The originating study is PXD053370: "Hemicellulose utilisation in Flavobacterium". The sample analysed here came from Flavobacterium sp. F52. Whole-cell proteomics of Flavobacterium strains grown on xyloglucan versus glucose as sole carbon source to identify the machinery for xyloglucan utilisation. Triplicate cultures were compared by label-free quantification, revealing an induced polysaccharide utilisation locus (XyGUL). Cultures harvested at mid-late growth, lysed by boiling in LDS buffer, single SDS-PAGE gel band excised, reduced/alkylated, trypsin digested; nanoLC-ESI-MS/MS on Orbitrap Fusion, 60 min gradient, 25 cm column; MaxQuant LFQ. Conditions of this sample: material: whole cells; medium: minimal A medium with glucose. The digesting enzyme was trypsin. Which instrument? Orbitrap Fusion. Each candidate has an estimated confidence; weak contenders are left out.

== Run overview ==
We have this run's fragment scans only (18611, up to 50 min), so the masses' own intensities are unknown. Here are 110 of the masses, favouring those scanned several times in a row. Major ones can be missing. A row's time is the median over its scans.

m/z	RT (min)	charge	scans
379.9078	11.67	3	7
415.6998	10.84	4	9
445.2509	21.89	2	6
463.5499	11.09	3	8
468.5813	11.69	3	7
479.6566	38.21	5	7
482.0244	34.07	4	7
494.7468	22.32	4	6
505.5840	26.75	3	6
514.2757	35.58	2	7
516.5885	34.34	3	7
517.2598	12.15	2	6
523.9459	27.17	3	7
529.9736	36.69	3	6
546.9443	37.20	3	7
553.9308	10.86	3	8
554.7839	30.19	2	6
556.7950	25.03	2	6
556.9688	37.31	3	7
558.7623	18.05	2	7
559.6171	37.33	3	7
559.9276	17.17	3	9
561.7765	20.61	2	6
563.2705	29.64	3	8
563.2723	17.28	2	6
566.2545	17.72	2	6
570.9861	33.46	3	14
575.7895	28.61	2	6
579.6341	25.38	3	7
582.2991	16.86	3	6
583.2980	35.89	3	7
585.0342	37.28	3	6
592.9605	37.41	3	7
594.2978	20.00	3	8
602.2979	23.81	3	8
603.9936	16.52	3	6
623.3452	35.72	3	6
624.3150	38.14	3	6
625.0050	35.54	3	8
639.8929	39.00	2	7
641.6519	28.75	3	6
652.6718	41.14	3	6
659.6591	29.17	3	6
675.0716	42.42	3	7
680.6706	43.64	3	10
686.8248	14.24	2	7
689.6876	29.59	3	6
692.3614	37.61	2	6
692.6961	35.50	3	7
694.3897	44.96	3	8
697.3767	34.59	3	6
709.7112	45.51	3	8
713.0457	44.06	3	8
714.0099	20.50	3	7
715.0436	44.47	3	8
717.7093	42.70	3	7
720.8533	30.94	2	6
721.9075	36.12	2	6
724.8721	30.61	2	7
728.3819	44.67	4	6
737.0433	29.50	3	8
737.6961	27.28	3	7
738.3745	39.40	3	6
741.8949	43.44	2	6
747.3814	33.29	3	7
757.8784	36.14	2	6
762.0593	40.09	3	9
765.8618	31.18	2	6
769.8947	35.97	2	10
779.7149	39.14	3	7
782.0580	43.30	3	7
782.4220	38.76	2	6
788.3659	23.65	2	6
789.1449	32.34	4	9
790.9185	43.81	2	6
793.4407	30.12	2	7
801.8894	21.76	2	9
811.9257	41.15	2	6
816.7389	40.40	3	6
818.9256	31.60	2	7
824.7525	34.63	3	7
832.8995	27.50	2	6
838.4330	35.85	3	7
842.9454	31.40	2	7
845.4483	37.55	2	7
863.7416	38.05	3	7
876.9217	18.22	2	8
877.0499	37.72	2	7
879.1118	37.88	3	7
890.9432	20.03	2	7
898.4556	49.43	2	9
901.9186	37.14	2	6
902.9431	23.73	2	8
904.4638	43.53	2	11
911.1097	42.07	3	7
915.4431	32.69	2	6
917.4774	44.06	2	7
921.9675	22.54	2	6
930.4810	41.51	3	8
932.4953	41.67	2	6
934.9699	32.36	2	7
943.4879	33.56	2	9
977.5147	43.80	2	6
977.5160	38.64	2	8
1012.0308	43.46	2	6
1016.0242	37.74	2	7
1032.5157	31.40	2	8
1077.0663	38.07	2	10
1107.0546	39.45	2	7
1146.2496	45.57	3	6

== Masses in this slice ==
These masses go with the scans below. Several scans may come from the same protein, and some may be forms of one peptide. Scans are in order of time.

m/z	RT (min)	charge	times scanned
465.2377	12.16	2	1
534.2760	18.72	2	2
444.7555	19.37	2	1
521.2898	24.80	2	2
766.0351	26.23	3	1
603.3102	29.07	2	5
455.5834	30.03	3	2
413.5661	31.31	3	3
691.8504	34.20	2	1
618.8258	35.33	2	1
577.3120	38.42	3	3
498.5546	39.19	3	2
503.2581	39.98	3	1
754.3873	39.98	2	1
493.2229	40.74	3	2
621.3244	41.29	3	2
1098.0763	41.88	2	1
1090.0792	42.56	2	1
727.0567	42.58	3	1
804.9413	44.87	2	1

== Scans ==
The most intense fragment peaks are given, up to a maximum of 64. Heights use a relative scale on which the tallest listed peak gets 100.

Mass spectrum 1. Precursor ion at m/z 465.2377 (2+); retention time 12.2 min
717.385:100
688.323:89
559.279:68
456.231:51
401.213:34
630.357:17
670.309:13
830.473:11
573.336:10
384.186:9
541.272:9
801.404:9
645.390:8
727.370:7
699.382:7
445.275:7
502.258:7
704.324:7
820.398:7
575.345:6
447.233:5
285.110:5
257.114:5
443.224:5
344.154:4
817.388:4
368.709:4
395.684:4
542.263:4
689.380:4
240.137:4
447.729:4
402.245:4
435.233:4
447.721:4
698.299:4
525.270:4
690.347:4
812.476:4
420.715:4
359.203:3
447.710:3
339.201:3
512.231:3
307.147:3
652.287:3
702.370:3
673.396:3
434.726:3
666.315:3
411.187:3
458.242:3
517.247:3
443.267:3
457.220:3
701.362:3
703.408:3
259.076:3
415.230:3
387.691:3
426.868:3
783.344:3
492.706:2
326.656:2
Peptide candidates:
- QLEGTPER: 0.99
From: 16S rRNA (Cytosine967-C5)-methyltransferase (SAMN02927916_2773, A0ABY0LU03, Flavobacterium anhuiense)
Explained peaks: y6 = 688.323; y5 = 559.279; precursor-H2O++ = 456.231; y3 = 401.213; y6-H2O = 670.309; y3-NH3 = 384.186; y5-H2O = 541.272; y7 = 801.404; y4 = 502.258; b5-NH3 = 512.231; b4-NH3 = 411.187

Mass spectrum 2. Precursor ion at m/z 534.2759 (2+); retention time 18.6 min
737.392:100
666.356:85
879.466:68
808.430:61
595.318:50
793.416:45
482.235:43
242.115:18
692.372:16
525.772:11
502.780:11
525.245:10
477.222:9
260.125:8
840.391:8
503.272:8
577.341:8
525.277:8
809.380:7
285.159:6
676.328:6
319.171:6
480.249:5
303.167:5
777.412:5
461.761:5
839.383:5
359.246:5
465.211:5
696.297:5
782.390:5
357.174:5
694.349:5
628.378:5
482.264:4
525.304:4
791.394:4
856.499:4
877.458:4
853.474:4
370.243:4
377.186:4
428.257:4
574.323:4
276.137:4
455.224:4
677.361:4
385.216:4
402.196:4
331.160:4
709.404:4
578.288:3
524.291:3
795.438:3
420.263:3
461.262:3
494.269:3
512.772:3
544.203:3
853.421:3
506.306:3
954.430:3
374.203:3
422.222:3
Peptide candidates:
- DAAAAAIYGSR via the M+2 peak: 0.99
From: TonB-linked outer membrane protein, SusC/RagA family (SAMN02927916_3300, A0ABY0LY82, Flavobacterium anhuiense)
Explained peaks: y7 = 737.392; y6 = 666.356; y9 = 879.466; y8 = 808.430; y5 = 595.318; y4 = 482.235; y3 = 319.171; y4-NH3 = 465.211; y5-NH3 = 578.288

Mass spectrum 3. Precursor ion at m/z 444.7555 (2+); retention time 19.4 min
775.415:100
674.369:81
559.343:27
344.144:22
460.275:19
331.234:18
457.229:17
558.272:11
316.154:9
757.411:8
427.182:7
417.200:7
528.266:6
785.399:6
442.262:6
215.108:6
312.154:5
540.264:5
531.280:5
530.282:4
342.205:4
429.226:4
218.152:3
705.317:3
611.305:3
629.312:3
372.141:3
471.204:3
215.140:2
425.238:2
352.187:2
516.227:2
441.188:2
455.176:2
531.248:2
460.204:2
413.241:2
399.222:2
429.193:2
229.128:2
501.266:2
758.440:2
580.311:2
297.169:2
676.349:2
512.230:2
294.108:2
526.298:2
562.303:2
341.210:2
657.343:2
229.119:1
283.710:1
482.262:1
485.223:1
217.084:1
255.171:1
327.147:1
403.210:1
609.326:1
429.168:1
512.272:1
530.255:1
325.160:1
Peptide candidates:
- LTDVELAK: 0.99
From: Histidine biosynthesis bifunctional protein HisB (hisB, A0AAC9D575, Flavobacterium anhuiense)
Explained peaks: y7 = 775.415; y6 = 674.369; y5 = 559.343; int DVE = 344.144; y4 = 460.275; y3 = 331.234; int DVEL = 457.229; b5 = 558.272; y7-H2O = 757.411; y4-H2O = 442.262; b3-H2O = 312.154; b5-H2O = 540.264; a5 = 530.282; b4 = 429.226; y2 = 218.152; b2 = 215.140; int VELA = 413.241; y6-NH3 = 657.343; int VE = 229.119

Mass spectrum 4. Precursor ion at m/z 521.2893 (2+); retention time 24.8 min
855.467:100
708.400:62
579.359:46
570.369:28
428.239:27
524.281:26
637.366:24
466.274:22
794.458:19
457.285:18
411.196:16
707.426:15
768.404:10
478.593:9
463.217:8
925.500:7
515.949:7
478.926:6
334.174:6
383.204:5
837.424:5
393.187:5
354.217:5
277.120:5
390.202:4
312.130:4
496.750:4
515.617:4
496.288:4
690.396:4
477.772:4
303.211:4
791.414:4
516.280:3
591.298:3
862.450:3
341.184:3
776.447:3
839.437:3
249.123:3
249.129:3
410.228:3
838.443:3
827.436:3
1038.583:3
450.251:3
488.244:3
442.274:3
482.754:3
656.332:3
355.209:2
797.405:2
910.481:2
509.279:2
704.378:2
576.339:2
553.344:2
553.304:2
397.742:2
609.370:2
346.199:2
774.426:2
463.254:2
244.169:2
Peptide candidates:
- SVFEIYKR: 0.99
From: NH(3)-dependent NAD(+) synthetase (SAMN02927916_4485, A0ABY0M3Q4, Flavobacterium anhuiense)
Explained peaks: y6 = 855.467; y5 = 708.400; y4 = 579.359; y6++ = 428.239; y3 = 466.274; b4 = 463.217; b3 = 334.174; int FEI = 390.202; y5-H2O = 690.396; y7++ = 477.772; y2 = 303.211; y6-NH3 = 838.443

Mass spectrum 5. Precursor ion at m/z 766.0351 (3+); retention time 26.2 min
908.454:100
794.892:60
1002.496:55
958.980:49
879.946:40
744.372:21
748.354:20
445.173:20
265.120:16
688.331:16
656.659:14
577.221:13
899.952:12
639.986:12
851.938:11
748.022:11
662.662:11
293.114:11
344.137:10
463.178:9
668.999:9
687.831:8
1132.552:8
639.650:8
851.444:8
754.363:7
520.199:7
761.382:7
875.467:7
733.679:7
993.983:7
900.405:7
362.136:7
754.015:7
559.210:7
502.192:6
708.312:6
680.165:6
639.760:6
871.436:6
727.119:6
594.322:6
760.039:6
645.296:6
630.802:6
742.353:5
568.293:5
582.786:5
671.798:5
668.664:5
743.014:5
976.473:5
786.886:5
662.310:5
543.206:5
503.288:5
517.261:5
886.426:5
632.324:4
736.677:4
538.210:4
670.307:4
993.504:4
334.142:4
Peptide candidates:
- EYSTGGITINQEELEENKNK: 0.99
Explained peaks: y16++ = 908.454; y13++ = 794.892; y18++ = 1002.496; y17++ = 958.980; y15++ = 879.946; y12++ = 744.372; a2 = 265.120; b6-H2O = 577.221; y16-NH3++ = 899.952; y14++ iso1 = 851.938; b2 = 293.114; b4-H2O = 463.178; y18+++ iso1 = 668.999; y11++ = 687.831; y9 = 1132.552; y14++ = 851.444; b5-H2O = 520.199; y6 = 761.382; y18-NH3++ = 993.983; b3-H2O = 362.136; b7 = 708.312; y15-NH3++ = 871.436; precursor-H2O+++ = 760.039; y10++ = 630.802; y18+++ = 668.664; y4 = 503.288; y5 = 632.324; b5 = 538.210; y18-H2O++ = 993.504

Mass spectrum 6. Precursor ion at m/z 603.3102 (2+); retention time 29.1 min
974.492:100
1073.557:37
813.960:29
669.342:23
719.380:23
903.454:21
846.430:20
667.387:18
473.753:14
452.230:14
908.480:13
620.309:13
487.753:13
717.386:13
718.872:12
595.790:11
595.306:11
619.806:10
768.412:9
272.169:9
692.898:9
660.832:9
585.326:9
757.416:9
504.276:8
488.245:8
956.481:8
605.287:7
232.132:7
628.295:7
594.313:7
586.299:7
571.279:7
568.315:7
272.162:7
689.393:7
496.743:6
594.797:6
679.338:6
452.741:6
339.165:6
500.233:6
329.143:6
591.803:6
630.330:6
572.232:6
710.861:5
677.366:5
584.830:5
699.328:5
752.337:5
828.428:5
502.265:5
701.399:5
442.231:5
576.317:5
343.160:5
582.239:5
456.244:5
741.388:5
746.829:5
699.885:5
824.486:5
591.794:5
Peptide candidates:
- FKAGAELEGAVN: 0.90
From: DNA-binding protein HU-beta (hupB, A0A1G5JGU9, Flavobacterium anhuiense)
Explained peaks: b10 = 974.492; b11 = 1073.557; b9 = 903.454; b8 = 846.430; b9++ = 452.230; b10++ = 487.753; b7 = 717.386; b10-H2O = 956.481; y2 = 232.132; precursor-H2O++ = 594.313; b6-H2O = 586.299; a7 = 689.393; precursor-NH3++ = 594.797; int AGAE = 329.143; b8-H2O = 828.428; y4-NH3 = 343.160

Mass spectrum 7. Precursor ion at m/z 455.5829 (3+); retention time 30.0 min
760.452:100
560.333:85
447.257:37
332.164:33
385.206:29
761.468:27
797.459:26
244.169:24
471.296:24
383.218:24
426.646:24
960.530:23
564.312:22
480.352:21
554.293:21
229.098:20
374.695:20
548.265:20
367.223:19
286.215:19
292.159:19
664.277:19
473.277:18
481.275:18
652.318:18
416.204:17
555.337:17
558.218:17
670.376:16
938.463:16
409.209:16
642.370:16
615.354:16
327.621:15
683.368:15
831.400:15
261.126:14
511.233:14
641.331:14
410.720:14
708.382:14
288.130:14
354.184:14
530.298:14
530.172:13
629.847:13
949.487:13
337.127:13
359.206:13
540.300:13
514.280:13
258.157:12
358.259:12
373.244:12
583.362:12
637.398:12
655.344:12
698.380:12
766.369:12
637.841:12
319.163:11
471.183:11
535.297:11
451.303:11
Peptide candidates:
- TGFVAESLLDGKK: 0.75
- TGFVAESLIDGKK: 0.10
The sequence fits with Ile and with Leu.
From: Uncharacterized protein (NU08_3981, A0A444VUC4, Flavobacterium anhuiense)
Explained peaks for the first candidate: y7 = 760.452; y5 = 560.333; y4 = 447.257; y9 = 960.530; b3-H2O = 288.130; y10++ = 530.298

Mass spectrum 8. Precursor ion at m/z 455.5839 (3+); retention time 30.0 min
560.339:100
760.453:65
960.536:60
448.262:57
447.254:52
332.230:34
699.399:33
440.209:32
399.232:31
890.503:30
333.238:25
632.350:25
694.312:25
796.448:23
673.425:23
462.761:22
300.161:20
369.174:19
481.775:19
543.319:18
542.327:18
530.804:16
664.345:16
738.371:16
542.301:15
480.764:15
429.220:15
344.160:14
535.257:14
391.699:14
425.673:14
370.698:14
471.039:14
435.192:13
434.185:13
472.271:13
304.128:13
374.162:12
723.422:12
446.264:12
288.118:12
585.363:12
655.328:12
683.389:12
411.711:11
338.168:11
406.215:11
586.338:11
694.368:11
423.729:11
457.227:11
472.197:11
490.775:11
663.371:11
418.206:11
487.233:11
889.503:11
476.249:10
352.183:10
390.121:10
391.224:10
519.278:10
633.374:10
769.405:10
Peptide candidates:
- TGFVAESLLDGKK: 0.85
- TGFVAESLIDGKK: 0.15
The sequence fits with Ile and with Leu.
From: Uncharacterized protein (NU08_3981, A0A444VUC4, Flavobacterium anhuiense)
Explained peaks for the first candidate: y5 = 560.339; y7 = 760.453; y9 = 960.536; y4 = 447.254; y3 = 332.230; y12++ = 632.350; y6 = 673.425; y5-NH3 = 543.319; y5-H2O = 542.327; y9++ = 480.764; int AES = 288.118; y8 = 889.503; b5 = 476.249

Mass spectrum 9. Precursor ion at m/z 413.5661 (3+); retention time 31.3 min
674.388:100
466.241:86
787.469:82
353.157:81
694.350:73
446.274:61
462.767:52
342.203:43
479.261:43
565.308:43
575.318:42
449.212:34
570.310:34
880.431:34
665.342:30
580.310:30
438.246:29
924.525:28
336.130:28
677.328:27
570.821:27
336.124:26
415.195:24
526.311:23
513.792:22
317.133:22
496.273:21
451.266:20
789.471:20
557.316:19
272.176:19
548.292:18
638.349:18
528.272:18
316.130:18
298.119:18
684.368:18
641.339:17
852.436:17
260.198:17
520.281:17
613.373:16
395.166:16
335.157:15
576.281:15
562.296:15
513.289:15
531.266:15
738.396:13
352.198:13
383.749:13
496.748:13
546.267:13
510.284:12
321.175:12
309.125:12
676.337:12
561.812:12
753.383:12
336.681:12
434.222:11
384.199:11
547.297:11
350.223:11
Peptide candidates:
- VNTHIVEWLK: 0.99
From: NH(3)-dependent NAD(+) synthetase (SAMN02927916_4485, A0ABY0M3Q4, Flavobacterium anhuiense)
Explained peaks: y5 = 674.388; int NTHI = 466.241; y6 = 787.469; int NTH = 353.157; y3 = 446.274; y7++ = 462.767; int IVE = 342.203; int HIVE = 479.261; b5 = 565.308; y4 = 575.318; y9++ = 570.310; y7 = 924.525; int VEW = 415.195; int THIV = 451.266; y2 = 260.198; y8++ = 513.289; int THI = 352.198; b5-H2O = 547.297

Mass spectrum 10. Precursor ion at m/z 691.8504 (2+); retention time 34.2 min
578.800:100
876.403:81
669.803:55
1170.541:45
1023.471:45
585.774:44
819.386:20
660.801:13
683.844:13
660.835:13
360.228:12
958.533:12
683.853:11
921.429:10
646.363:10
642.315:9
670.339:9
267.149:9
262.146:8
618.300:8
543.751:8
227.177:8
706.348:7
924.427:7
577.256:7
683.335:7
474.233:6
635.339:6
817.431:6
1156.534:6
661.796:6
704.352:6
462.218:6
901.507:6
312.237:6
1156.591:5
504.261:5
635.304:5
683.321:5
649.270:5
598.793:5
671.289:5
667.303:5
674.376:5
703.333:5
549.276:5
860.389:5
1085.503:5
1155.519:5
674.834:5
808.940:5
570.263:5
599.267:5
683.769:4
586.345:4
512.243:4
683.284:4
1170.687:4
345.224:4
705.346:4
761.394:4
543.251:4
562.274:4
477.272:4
Peptide candidates:
- VIFFGNSNEIDK: 0.99
Explained peaks: y8 = 876.403; y10 = 1170.541; y9 = 1023.471; y10++ = 585.774; y7 = 819.386; b3 = 360.228; y11++ = 642.315; y10-NH3++ = 577.256; precursor-NH3++ = 683.335; y4 = 504.261; y9++ = 512.243; y6 = 705.346

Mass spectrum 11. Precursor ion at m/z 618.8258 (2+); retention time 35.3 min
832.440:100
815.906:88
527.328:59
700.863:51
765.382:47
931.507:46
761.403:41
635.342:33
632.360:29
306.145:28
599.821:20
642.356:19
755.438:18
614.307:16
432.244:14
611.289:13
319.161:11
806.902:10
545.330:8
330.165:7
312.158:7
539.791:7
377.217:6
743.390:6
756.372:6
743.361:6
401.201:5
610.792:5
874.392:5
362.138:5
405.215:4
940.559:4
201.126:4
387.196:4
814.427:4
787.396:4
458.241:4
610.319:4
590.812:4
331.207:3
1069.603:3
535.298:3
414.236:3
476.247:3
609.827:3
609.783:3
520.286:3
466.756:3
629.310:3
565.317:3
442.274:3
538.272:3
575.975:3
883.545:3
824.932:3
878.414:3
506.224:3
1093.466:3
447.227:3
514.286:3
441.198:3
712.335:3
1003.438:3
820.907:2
Relative to scan 8, this peptide measures about 128.09 Da lighter. The peaks in common include scan 8's b5. Shifted by that mass: scan 8's y4 to 319.161 (y3 here), y5 to 432.244 (y4 here), y6 to 545.330 (y5 here), y7 to 632.360 (y6 here), y8 to 761.403 (y7 here).
Peptide candidates:
- TGFVAESLLDGK: 0.85
- TGFVAESLIDGK: 0.15
The sequence fits with Ile and with Leu.
From: Uncharacterized protein (NU08_3981, A0A444VUC4, Flavobacterium anhuiense)
Explained peaks for the first candidate: y8 = 832.440; y9 = 931.507; y7 = 761.403; y6 = 632.360; b3 = 306.145; y4 = 432.244; y3 = 319.161; y5 = 545.330; int ESL = 330.165; y10++ = 539.791; a4 = 377.217; y7-H2O = 743.390; int AESL = 401.201; b4 = 405.215; y8-H2O = 814.427; b8-H2O = 787.396; b5-H2O = 458.241; precursor-NH3++ = 610.319; y4-H2O = 414.236; b5 = 476.247; precursor-H2O++ = 609.827; int FVAE = 447.227

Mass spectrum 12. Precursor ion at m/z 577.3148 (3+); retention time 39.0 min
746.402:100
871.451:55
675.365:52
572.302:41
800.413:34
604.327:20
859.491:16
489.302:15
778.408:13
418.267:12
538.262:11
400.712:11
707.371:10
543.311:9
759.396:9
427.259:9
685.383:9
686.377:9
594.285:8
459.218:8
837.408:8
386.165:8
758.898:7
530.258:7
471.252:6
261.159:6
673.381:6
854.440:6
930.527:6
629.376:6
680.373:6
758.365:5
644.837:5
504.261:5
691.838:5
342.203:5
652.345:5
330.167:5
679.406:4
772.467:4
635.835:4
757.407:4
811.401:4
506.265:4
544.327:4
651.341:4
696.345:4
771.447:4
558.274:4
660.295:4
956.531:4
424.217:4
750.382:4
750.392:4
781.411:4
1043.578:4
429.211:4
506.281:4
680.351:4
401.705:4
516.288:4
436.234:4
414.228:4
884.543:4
Peptide candidates:
- NKSELIDAIAADAGITK: 0.99
From: DNA-binding protein HU-beta (hupB, A0A1G5JGU9, Flavobacterium anhuiense)
Explained peaks: y8 = 746.402; b8 = 871.451; y7 = 675.365; b5 = 572.302; b7 = 800.413; y6 = 604.327; y9 = 859.491; y5 = 489.302; y4 = 418.267; b7++ = 400.712; b6 = 685.383; b4 = 459.218; y10 = 930.527; int LID = 342.203; int SEL = 330.167; b8++ = 436.234

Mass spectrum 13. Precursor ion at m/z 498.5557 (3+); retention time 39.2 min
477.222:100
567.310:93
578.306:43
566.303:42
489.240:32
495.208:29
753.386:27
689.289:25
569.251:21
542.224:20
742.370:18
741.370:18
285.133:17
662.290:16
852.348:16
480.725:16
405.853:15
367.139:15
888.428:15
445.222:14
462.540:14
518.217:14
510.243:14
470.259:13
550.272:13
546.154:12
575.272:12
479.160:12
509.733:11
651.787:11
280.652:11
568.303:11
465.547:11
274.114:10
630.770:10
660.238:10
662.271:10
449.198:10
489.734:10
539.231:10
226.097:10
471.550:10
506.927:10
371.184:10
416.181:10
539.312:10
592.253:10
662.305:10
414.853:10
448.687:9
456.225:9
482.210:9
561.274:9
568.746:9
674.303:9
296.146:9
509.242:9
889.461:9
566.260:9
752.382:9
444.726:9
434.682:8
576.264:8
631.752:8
Peptide candidates:
- M(+15.99)PTEMFYHFFK: 0.75
- MPTEM(+15.99)FYHFFK: 0.10
The site of the modification is ambiguous.
From: Histidine biosynthesis bifunctional protein HisB (hisB, A0AAC9D575, Flavobacterium anhuiense)
Explained peaks for the first candidate: precursor-CH4SO+++ = 477.222; y4 = 578.306; b6-CH4SO = 689.289; b5-CH4SO = 542.224; y5 = 741.370; y6 = 888.428; b8-H2O++ = 518.217; y7++ = 510.243; y5++ = 371.184; y4-NH3 = 561.274; y8-NH3++ = 566.260; y6++ = 444.726

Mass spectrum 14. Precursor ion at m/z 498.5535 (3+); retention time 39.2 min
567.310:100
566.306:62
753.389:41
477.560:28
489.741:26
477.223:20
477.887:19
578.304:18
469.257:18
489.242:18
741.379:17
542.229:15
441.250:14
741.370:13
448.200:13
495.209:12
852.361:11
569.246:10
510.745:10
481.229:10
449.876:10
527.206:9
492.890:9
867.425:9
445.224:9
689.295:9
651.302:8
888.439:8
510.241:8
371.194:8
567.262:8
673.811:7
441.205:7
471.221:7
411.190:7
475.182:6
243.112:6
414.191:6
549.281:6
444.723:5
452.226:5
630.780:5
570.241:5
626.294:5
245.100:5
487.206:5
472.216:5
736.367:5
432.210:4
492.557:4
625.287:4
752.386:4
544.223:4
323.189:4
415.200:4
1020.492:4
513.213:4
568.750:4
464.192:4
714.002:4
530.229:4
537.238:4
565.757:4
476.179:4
Peptide candidates:
- M(+15.99)PTEMFYHFFK: 0.90
From: Histidine biosynthesis bifunctional protein HisB (hisB, A0AAC9D575, Flavobacterium anhuiense)
Explained peaks: precursor-CH4SO+++ iso1 = 477.560; precursor-CH4SO+++ = 477.223; y4 = 578.304; b5-CH4SO = 542.229; y3 = 441.250; y5 = 741.370; b7-CH4SO = 852.361; y7++ iso1 = 510.745; b8++ = 527.206; precursor-NH3+++ = 492.890; b6-CH4SO = 689.295; y6 = 888.439; y7++ = 510.241; y5++ = 371.194; y10++ = 673.811; b4 = 475.182; y6++ = 444.723; b2 = 245.100; precursor-H2O+++ = 492.557; y9++ = 625.287; y8-H2O++ = 565.757

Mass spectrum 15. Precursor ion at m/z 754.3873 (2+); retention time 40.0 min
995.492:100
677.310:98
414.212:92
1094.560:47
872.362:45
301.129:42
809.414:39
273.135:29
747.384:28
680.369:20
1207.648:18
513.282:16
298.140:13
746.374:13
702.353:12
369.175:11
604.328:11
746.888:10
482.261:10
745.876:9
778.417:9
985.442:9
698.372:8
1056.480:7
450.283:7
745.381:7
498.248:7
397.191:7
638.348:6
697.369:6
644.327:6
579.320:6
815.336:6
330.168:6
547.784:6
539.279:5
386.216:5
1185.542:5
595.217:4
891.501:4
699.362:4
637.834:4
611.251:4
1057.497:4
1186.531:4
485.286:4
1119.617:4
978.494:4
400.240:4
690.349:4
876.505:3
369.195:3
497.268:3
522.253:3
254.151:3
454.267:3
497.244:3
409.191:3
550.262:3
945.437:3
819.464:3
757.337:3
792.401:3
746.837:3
Peptide candidates:
- NWLVWETEFKR: 0.99
From: Histidine biosynthesis bifunctional protein HisB (hisB, A0AAC9D575, Flavobacterium anhuiense)
Explained peaks: y7 = 995.492; b3 = 414.212; y8 = 1094.560; b2 = 301.129; y6 = 809.414; a2 = 273.135; y5 = 680.369; y9 = 1207.648; b4 = 513.282; precursor-NH3++ iso1 = 746.374; y9++ = 604.328; precursor-NH3++ = 745.876; y3 = 450.283; precursor-H2O++ = 745.381; y7++ = 498.248; b3-NH3 = 397.191; y10++ = 697.369; y4 = 579.320; y8++ = 547.784; y8-NH3++ = 539.279; a3 = 386.216; b5 = 699.362; a4 = 485.286; y6-NH3 = 792.401

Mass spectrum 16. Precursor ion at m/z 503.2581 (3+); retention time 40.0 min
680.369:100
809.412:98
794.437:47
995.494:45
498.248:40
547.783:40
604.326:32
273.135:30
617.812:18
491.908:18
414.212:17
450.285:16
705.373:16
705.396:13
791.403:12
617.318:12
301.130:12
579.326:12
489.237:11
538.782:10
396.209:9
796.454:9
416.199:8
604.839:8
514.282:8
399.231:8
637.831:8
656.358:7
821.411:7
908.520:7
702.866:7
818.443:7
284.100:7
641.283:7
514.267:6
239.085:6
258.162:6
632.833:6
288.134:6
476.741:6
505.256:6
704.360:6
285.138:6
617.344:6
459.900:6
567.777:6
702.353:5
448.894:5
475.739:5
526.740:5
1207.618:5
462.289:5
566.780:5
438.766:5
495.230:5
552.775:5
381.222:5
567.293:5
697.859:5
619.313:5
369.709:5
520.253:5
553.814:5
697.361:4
Same neutral mass as scan 15, at another charge and at about the same time. Shared peaks include that scan's y4, y5, y6, y7, y7++, y8++, y9++ and y10++.
Peptide candidates:
- NWLVWETEFKR: 0.99
From: Histidine biosynthesis bifunctional protein HisB (hisB, A0AAC9D575, Flavobacterium anhuiense)
Explained peaks: y5 = 680.369; y6 = 809.412; y7 = 995.494; y7++ = 498.248; y8++ = 547.783; y9++ = 604.326; a2 = 273.135; b3 = 414.212; y3 = 450.285; y6-H2O = 791.403; b2 = 301.130; y4 = 579.326; y7-H2O++ = 489.237; y8-H2O++ = 538.782; b3-H2O = 396.209; b2-NH3 = 284.100; y10++ iso1 = 697.859; y10++ = 697.361

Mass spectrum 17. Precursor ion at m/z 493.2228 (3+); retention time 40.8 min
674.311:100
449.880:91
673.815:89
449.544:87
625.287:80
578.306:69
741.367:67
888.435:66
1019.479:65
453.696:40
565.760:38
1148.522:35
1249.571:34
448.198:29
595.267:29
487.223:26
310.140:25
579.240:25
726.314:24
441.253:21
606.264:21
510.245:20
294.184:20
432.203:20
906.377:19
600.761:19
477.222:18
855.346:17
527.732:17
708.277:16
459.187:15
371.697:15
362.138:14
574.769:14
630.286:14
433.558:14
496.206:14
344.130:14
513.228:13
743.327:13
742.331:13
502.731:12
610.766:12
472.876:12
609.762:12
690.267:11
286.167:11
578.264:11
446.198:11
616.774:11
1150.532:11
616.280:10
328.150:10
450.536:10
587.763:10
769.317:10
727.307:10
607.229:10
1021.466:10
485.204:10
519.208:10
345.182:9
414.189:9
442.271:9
Against scan 14, the neutral mass is about 15.99 Da lighter. The peaks in common include scan 14's y3, y4, y5, y6, y7++, y9++ and y10++. Shifted by that mass, divided by the ion's charge: scan 14's b4 to 459.187, b8++ to 519.208.
Peptide candidates:
- MPTEMFYHFFK: 0.99
From: Histidine biosynthesis bifunctional protein HisB (hisB, A0AAC9D575, Flavobacterium anhuiense)
Explained peaks: y10++ iso1 = 674.311; y10+++ iso1 = 449.880; y10++ = 673.815; y10+++ = 449.544; y9++ = 625.287; y4 = 578.306; y5 = 741.367; y6 = 888.435; y7 = 1019.479; y8-H2O++ = 565.760; y8 = 1148.522; y9 = 1249.571; int FYH = 448.198; int FYHF = 595.267; precursor-H2O+++ = 487.223; int PTE-H2O = 310.140; int MFYH = 579.240; y3 = 441.253; y7++ = 510.245; y2 = 294.184; int HFF = 432.203; b4 = 459.187; int TEM = 362.138; y8++ = 574.769; int TEM-H2O = 344.130; y9-NH3++ = 616.774; y9-H2O++ = 616.280; int PTE = 328.150; int PTEMFY = 769.317; b8++ = 519.208

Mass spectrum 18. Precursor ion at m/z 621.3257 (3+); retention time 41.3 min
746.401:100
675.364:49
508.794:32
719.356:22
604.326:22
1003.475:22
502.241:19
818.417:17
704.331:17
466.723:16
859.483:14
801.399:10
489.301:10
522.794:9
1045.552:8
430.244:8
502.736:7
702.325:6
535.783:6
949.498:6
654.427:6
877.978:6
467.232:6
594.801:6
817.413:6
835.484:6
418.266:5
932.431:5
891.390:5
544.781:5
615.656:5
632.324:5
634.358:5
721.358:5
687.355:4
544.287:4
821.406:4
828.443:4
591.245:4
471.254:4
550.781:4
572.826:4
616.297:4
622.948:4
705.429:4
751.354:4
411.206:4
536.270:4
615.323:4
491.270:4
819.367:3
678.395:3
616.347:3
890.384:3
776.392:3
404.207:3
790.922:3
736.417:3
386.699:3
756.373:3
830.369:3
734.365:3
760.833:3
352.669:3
Against scan 12, the neutral mass is about 132.03 Da heavier. Recurring here: scan 12's y4, y5, y6, y7, y8 and y9. Moved by the same mass, divided by the ion's charge: scan 12's b4 to 591.245 (b5 here), b5 to 704.331 (b6 here), b6 to 817.413 (b7 here), b7 to 932.431 (b8 here), b7++ to 466.723 (b8++ here).
Peptide candidates:
- MN(+0.98)KSELIDAIAADAGITK: 0.95
From: DNA-binding protein HU-beta (hupB, A0A1G5JGU9, Flavobacterium anhuiense)
Explained peaks: y8 = 746.401; y7 = 675.364; y6 = 604.326; b9 = 1003.475; b9++ = 502.241; b6 = 704.331; b8++ = 466.723; y9 = 859.483; y5 = 489.301; y11 = 1045.552; y9++ = 430.244; b7 = 817.413; y4 = 418.266; b8 = 932.431; precursor-NH3+++ = 615.656; b5 = 591.245; b15++ = 751.354; precursor-H2O+++ = 615.323; b6++ = 352.669

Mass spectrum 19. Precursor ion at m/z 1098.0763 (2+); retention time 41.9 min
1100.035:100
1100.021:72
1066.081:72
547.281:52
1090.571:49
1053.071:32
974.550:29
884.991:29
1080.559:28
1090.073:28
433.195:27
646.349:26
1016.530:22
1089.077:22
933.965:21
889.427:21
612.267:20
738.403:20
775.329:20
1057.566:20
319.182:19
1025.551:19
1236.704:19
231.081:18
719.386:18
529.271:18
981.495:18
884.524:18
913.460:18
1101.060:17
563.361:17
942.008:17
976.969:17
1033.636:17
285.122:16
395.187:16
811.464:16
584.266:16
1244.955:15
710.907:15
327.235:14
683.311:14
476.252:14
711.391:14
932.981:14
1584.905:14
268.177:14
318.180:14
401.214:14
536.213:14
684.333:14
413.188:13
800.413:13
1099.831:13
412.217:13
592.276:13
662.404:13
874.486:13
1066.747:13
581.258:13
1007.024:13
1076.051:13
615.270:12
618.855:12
Peptide candidates:
- M(+15.99)TSLYYLAGLHGLLVAGTGNK: 0.45
- M(+15.99)TSLYYLAGIHGLLVAGTGNK: 0.45
The sequence fits with Ile and with Leu.
From: NH(3)-dependent NAD(+) synthetase (SAMN02927916_4485, A0ABY0M3Q4, Flavobacterium anhuiense)
Explained peaks for the first candidate: precursor-CH4SO++ = 1066.081; y6 = 547.281; y7 = 646.349; precursor-H2O++ = 1089.077; b5 = 612.267; b6 = 775.329; y13 = 1236.704; b2-H2O = 231.081; y6-H2O = 529.271; y15++ = 710.907; y3 = 318.180; y4-H2O = 401.214; y13++ = 618.855

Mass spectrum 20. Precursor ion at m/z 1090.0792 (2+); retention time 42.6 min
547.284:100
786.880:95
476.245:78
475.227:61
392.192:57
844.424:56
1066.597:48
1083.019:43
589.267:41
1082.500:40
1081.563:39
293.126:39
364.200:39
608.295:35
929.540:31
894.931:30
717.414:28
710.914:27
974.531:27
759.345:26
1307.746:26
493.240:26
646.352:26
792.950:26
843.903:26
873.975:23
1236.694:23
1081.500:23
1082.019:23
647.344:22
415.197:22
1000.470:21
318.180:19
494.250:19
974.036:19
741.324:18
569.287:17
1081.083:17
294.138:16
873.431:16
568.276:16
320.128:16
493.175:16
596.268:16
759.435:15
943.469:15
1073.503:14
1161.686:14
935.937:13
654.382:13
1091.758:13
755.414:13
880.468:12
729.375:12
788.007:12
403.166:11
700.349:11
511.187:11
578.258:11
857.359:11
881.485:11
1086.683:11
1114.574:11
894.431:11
Peptide candidates:
- MTSLYYLAGLHGLLVAGTGNK: 0.50
- MTSLYYLAGIHGLLVAGTGNK: 0.50
The sequence fits with Ile and with Leu.
From: NH(3)-dependent NAD(+) synthetase (SAMN02927916_4485, A0ABY0M3Q4, Flavobacterium anhuiense)
Explained peaks for the first candidate: y6 = 547.284; y5 = 476.245; y11 = 1066.597; precursor-NH3++ = 1081.563; y10 = 929.540; y15++ = 710.914; y19++ iso1 = 974.531; b6 = 759.345; y14 = 1307.746; y7 = 646.352; y17++ = 873.975; y13 = 1236.694; b4-H2O = 415.197; b9 = 1000.470; y3 = 318.180; y19++ = 974.036; b6-H2O = 741.324; precursor-H2O++ = 1081.083; a5 = 568.276; b3 = 320.128; b5 = 596.268; y8 = 759.435; b8 = 943.469; y12-H2O = 1161.686; y14++ = 654.382; b5-H2O = 578.258

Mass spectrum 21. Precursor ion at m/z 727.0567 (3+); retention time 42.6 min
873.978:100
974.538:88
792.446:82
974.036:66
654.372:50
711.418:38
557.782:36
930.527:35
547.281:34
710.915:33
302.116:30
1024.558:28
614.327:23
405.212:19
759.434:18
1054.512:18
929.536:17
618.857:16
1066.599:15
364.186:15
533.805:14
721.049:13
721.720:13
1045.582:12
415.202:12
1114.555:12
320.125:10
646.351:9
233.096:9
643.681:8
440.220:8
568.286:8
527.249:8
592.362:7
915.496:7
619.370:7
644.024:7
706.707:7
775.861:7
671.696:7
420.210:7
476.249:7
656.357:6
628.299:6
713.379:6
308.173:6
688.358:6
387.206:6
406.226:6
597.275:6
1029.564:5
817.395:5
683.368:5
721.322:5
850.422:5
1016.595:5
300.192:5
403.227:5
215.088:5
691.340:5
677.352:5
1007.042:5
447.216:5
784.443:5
Peptide candidates:
- MTSLYYLAGLHGLLVAGTGNK: 0.50
- MTSLYYLAGIHGLLVAGTGNK: 0.50
The sequence fits with Ile and with Leu.
From: NH(3)-dependent NAD(+) synthetase (SAMN02927916_4485, A0ABY0M3Q4, Flavobacterium anhuiense)
Explained peaks for the first candidate: y17++ = 873.978; y19++ iso1 = 974.538; y16++ = 792.446; y19++ = 974.036; y14++ = 654.372; y15++ iso1 = 711.418; y18++ = 930.527; y6 = 547.281; y15++ = 710.915; b3-H2O = 302.116; y20++ = 1024.558; int YLAG = 405.212; y8 = 759.434; y10 = 929.536; y13++ = 618.857; y11 = 1066.599; int SLY = 364.186; y11++ = 533.805; precursor-H2O+++ = 721.049; b4-H2O = 415.202; b3 = 320.125; y7 = 646.351; b2 = 233.096; int LYY = 440.220; int SLYY = 527.249; y5 = 476.249; int GLH = 308.173; b2-H2O = 215.088

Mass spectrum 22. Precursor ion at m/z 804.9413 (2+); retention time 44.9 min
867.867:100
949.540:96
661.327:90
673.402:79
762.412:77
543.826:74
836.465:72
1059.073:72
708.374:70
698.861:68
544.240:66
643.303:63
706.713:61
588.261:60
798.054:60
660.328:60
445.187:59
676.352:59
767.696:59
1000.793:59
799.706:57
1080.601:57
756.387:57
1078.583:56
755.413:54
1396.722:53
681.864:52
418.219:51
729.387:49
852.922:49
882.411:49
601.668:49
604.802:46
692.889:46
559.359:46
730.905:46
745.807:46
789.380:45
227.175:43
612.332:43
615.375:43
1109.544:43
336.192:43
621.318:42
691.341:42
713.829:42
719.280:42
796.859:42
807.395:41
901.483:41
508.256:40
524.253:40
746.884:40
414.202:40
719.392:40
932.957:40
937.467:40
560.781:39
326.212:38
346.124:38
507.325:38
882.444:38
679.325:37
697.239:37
Peptide candidates:
- VLGNFEIYNWLLK: 0.99
From: L-ascorbate metabolism protein UlaG, beta-lactamase superfamily (SAMN02927916_2237, A0ABY0LPV6, Flavobacterium anhuiense)
Explained peaks: y7 = 949.540; y5 = 673.402; y6 = 836.465; y11++ = 698.861; b6-NH3 = 643.303; b6 = 660.328; b7-NH3 = 756.387; y8 = 1078.583; y12++ = 755.413; y11 = 1396.722; y4 = 559.359; y12-NH3++ = 746.884

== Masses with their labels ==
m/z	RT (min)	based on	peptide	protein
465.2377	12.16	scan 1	QLEGTPER	16S rRNA (Cytosine967-C5)-methyltransferase (A0ABY0LU03)
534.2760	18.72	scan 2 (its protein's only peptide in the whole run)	DAAAAAIYGSR via the M+2 peak	TonB-linked outer membrane protein, SusC/RagA family (A0ABY0LY82) (rests on one peptide)
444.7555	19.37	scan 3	LTDVELAK	hisB
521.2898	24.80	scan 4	SVFEIYKR	NH(3)-dependent NAD(+) synthetase (A0ABY0M3Q4)
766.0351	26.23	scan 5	EYSTGGITINQEELEENKNK	-
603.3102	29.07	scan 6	FKAGAELEGAVN	hupB
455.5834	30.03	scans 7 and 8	TGFVAESLLDGKK	Uncharacterized protein (A0A444VUC4)
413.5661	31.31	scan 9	VNTHIVEWLK	NH(3)-dependent NAD(+) synthetase (A0ABY0M3Q4)
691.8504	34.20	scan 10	VIFFGNSNEIDK	-
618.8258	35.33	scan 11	TGFVAESLLDGK	Uncharacterized protein (A0A444VUC4)
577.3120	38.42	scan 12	NKSELIDAIAADAGITK	hupB
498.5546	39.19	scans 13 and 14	M(+15.99)PTEMFYHFFK	hisB
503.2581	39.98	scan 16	NWLVWETEFKR	hisB
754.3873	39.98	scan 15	NWLVWETEFKR	hisB
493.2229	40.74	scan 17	MPTEMFYHFFK	hisB
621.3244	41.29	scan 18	MN(+0.98)KSELIDAIAADAGITK	hupB
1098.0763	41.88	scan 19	M(+15.99)TSLYYLAGLHGLLVAGTGNK (I or L uncertain)	NH(3)-dependent NAD(+) synthetase (A0ABY0M3Q4)
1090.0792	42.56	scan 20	MTSLYYLAGLHGLLVAGTGNK (I or L uncertain)	NH(3)-dependent NAD(+) synthetase (A0ABY0M3Q4)
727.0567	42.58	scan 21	MTSLYYLAGLHGLLVAGTGNK (I or L uncertain)	NH(3)-dependent NAD(+) synthetase (A0ABY0M3Q4)
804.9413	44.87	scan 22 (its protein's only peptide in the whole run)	VLGNFEIYNWLLK	L-ascorbate metabolism protein UlaG, beta-lactamase superfamily (A0ABY0LPV6) (rests on one peptide)

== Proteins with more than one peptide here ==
- Scans 3, 13, 14, 15, 16 and 17: 3 peptides of Histidine biosynthesis bifunctional protein HisB (hisB, A0AAC9D575, Flavobacterium anhuiense). These scans cover residues 131-138, 298-308 and 314-324 of its 378 residues.
- Scans 4, 9, 19, 20 and 21: 3 peptides of NH(3)-dependent NAD(+) synthetase (SAMN02927916_4485, A0ABY0M3Q4, Flavobacterium anhuiense). These scans cover residues 12-21, 127-147 and 239-246 of its 268 residues.
- Scans 6, 12 and 18: 3 peptides of DNA-binding protein HU-beta (hupB, A0A1G5JGU9, Flavobacterium anhuiense). These scans cover residues 1-18 and 79-90 of its 90 residues.
- Scans 7, 8 and 11: 2 peptides of Uncharacterized protein (NU08_3981, A0A444VUC4, Flavobacterium anhuiense). These scans cover residues 24-36 of its 161 residues.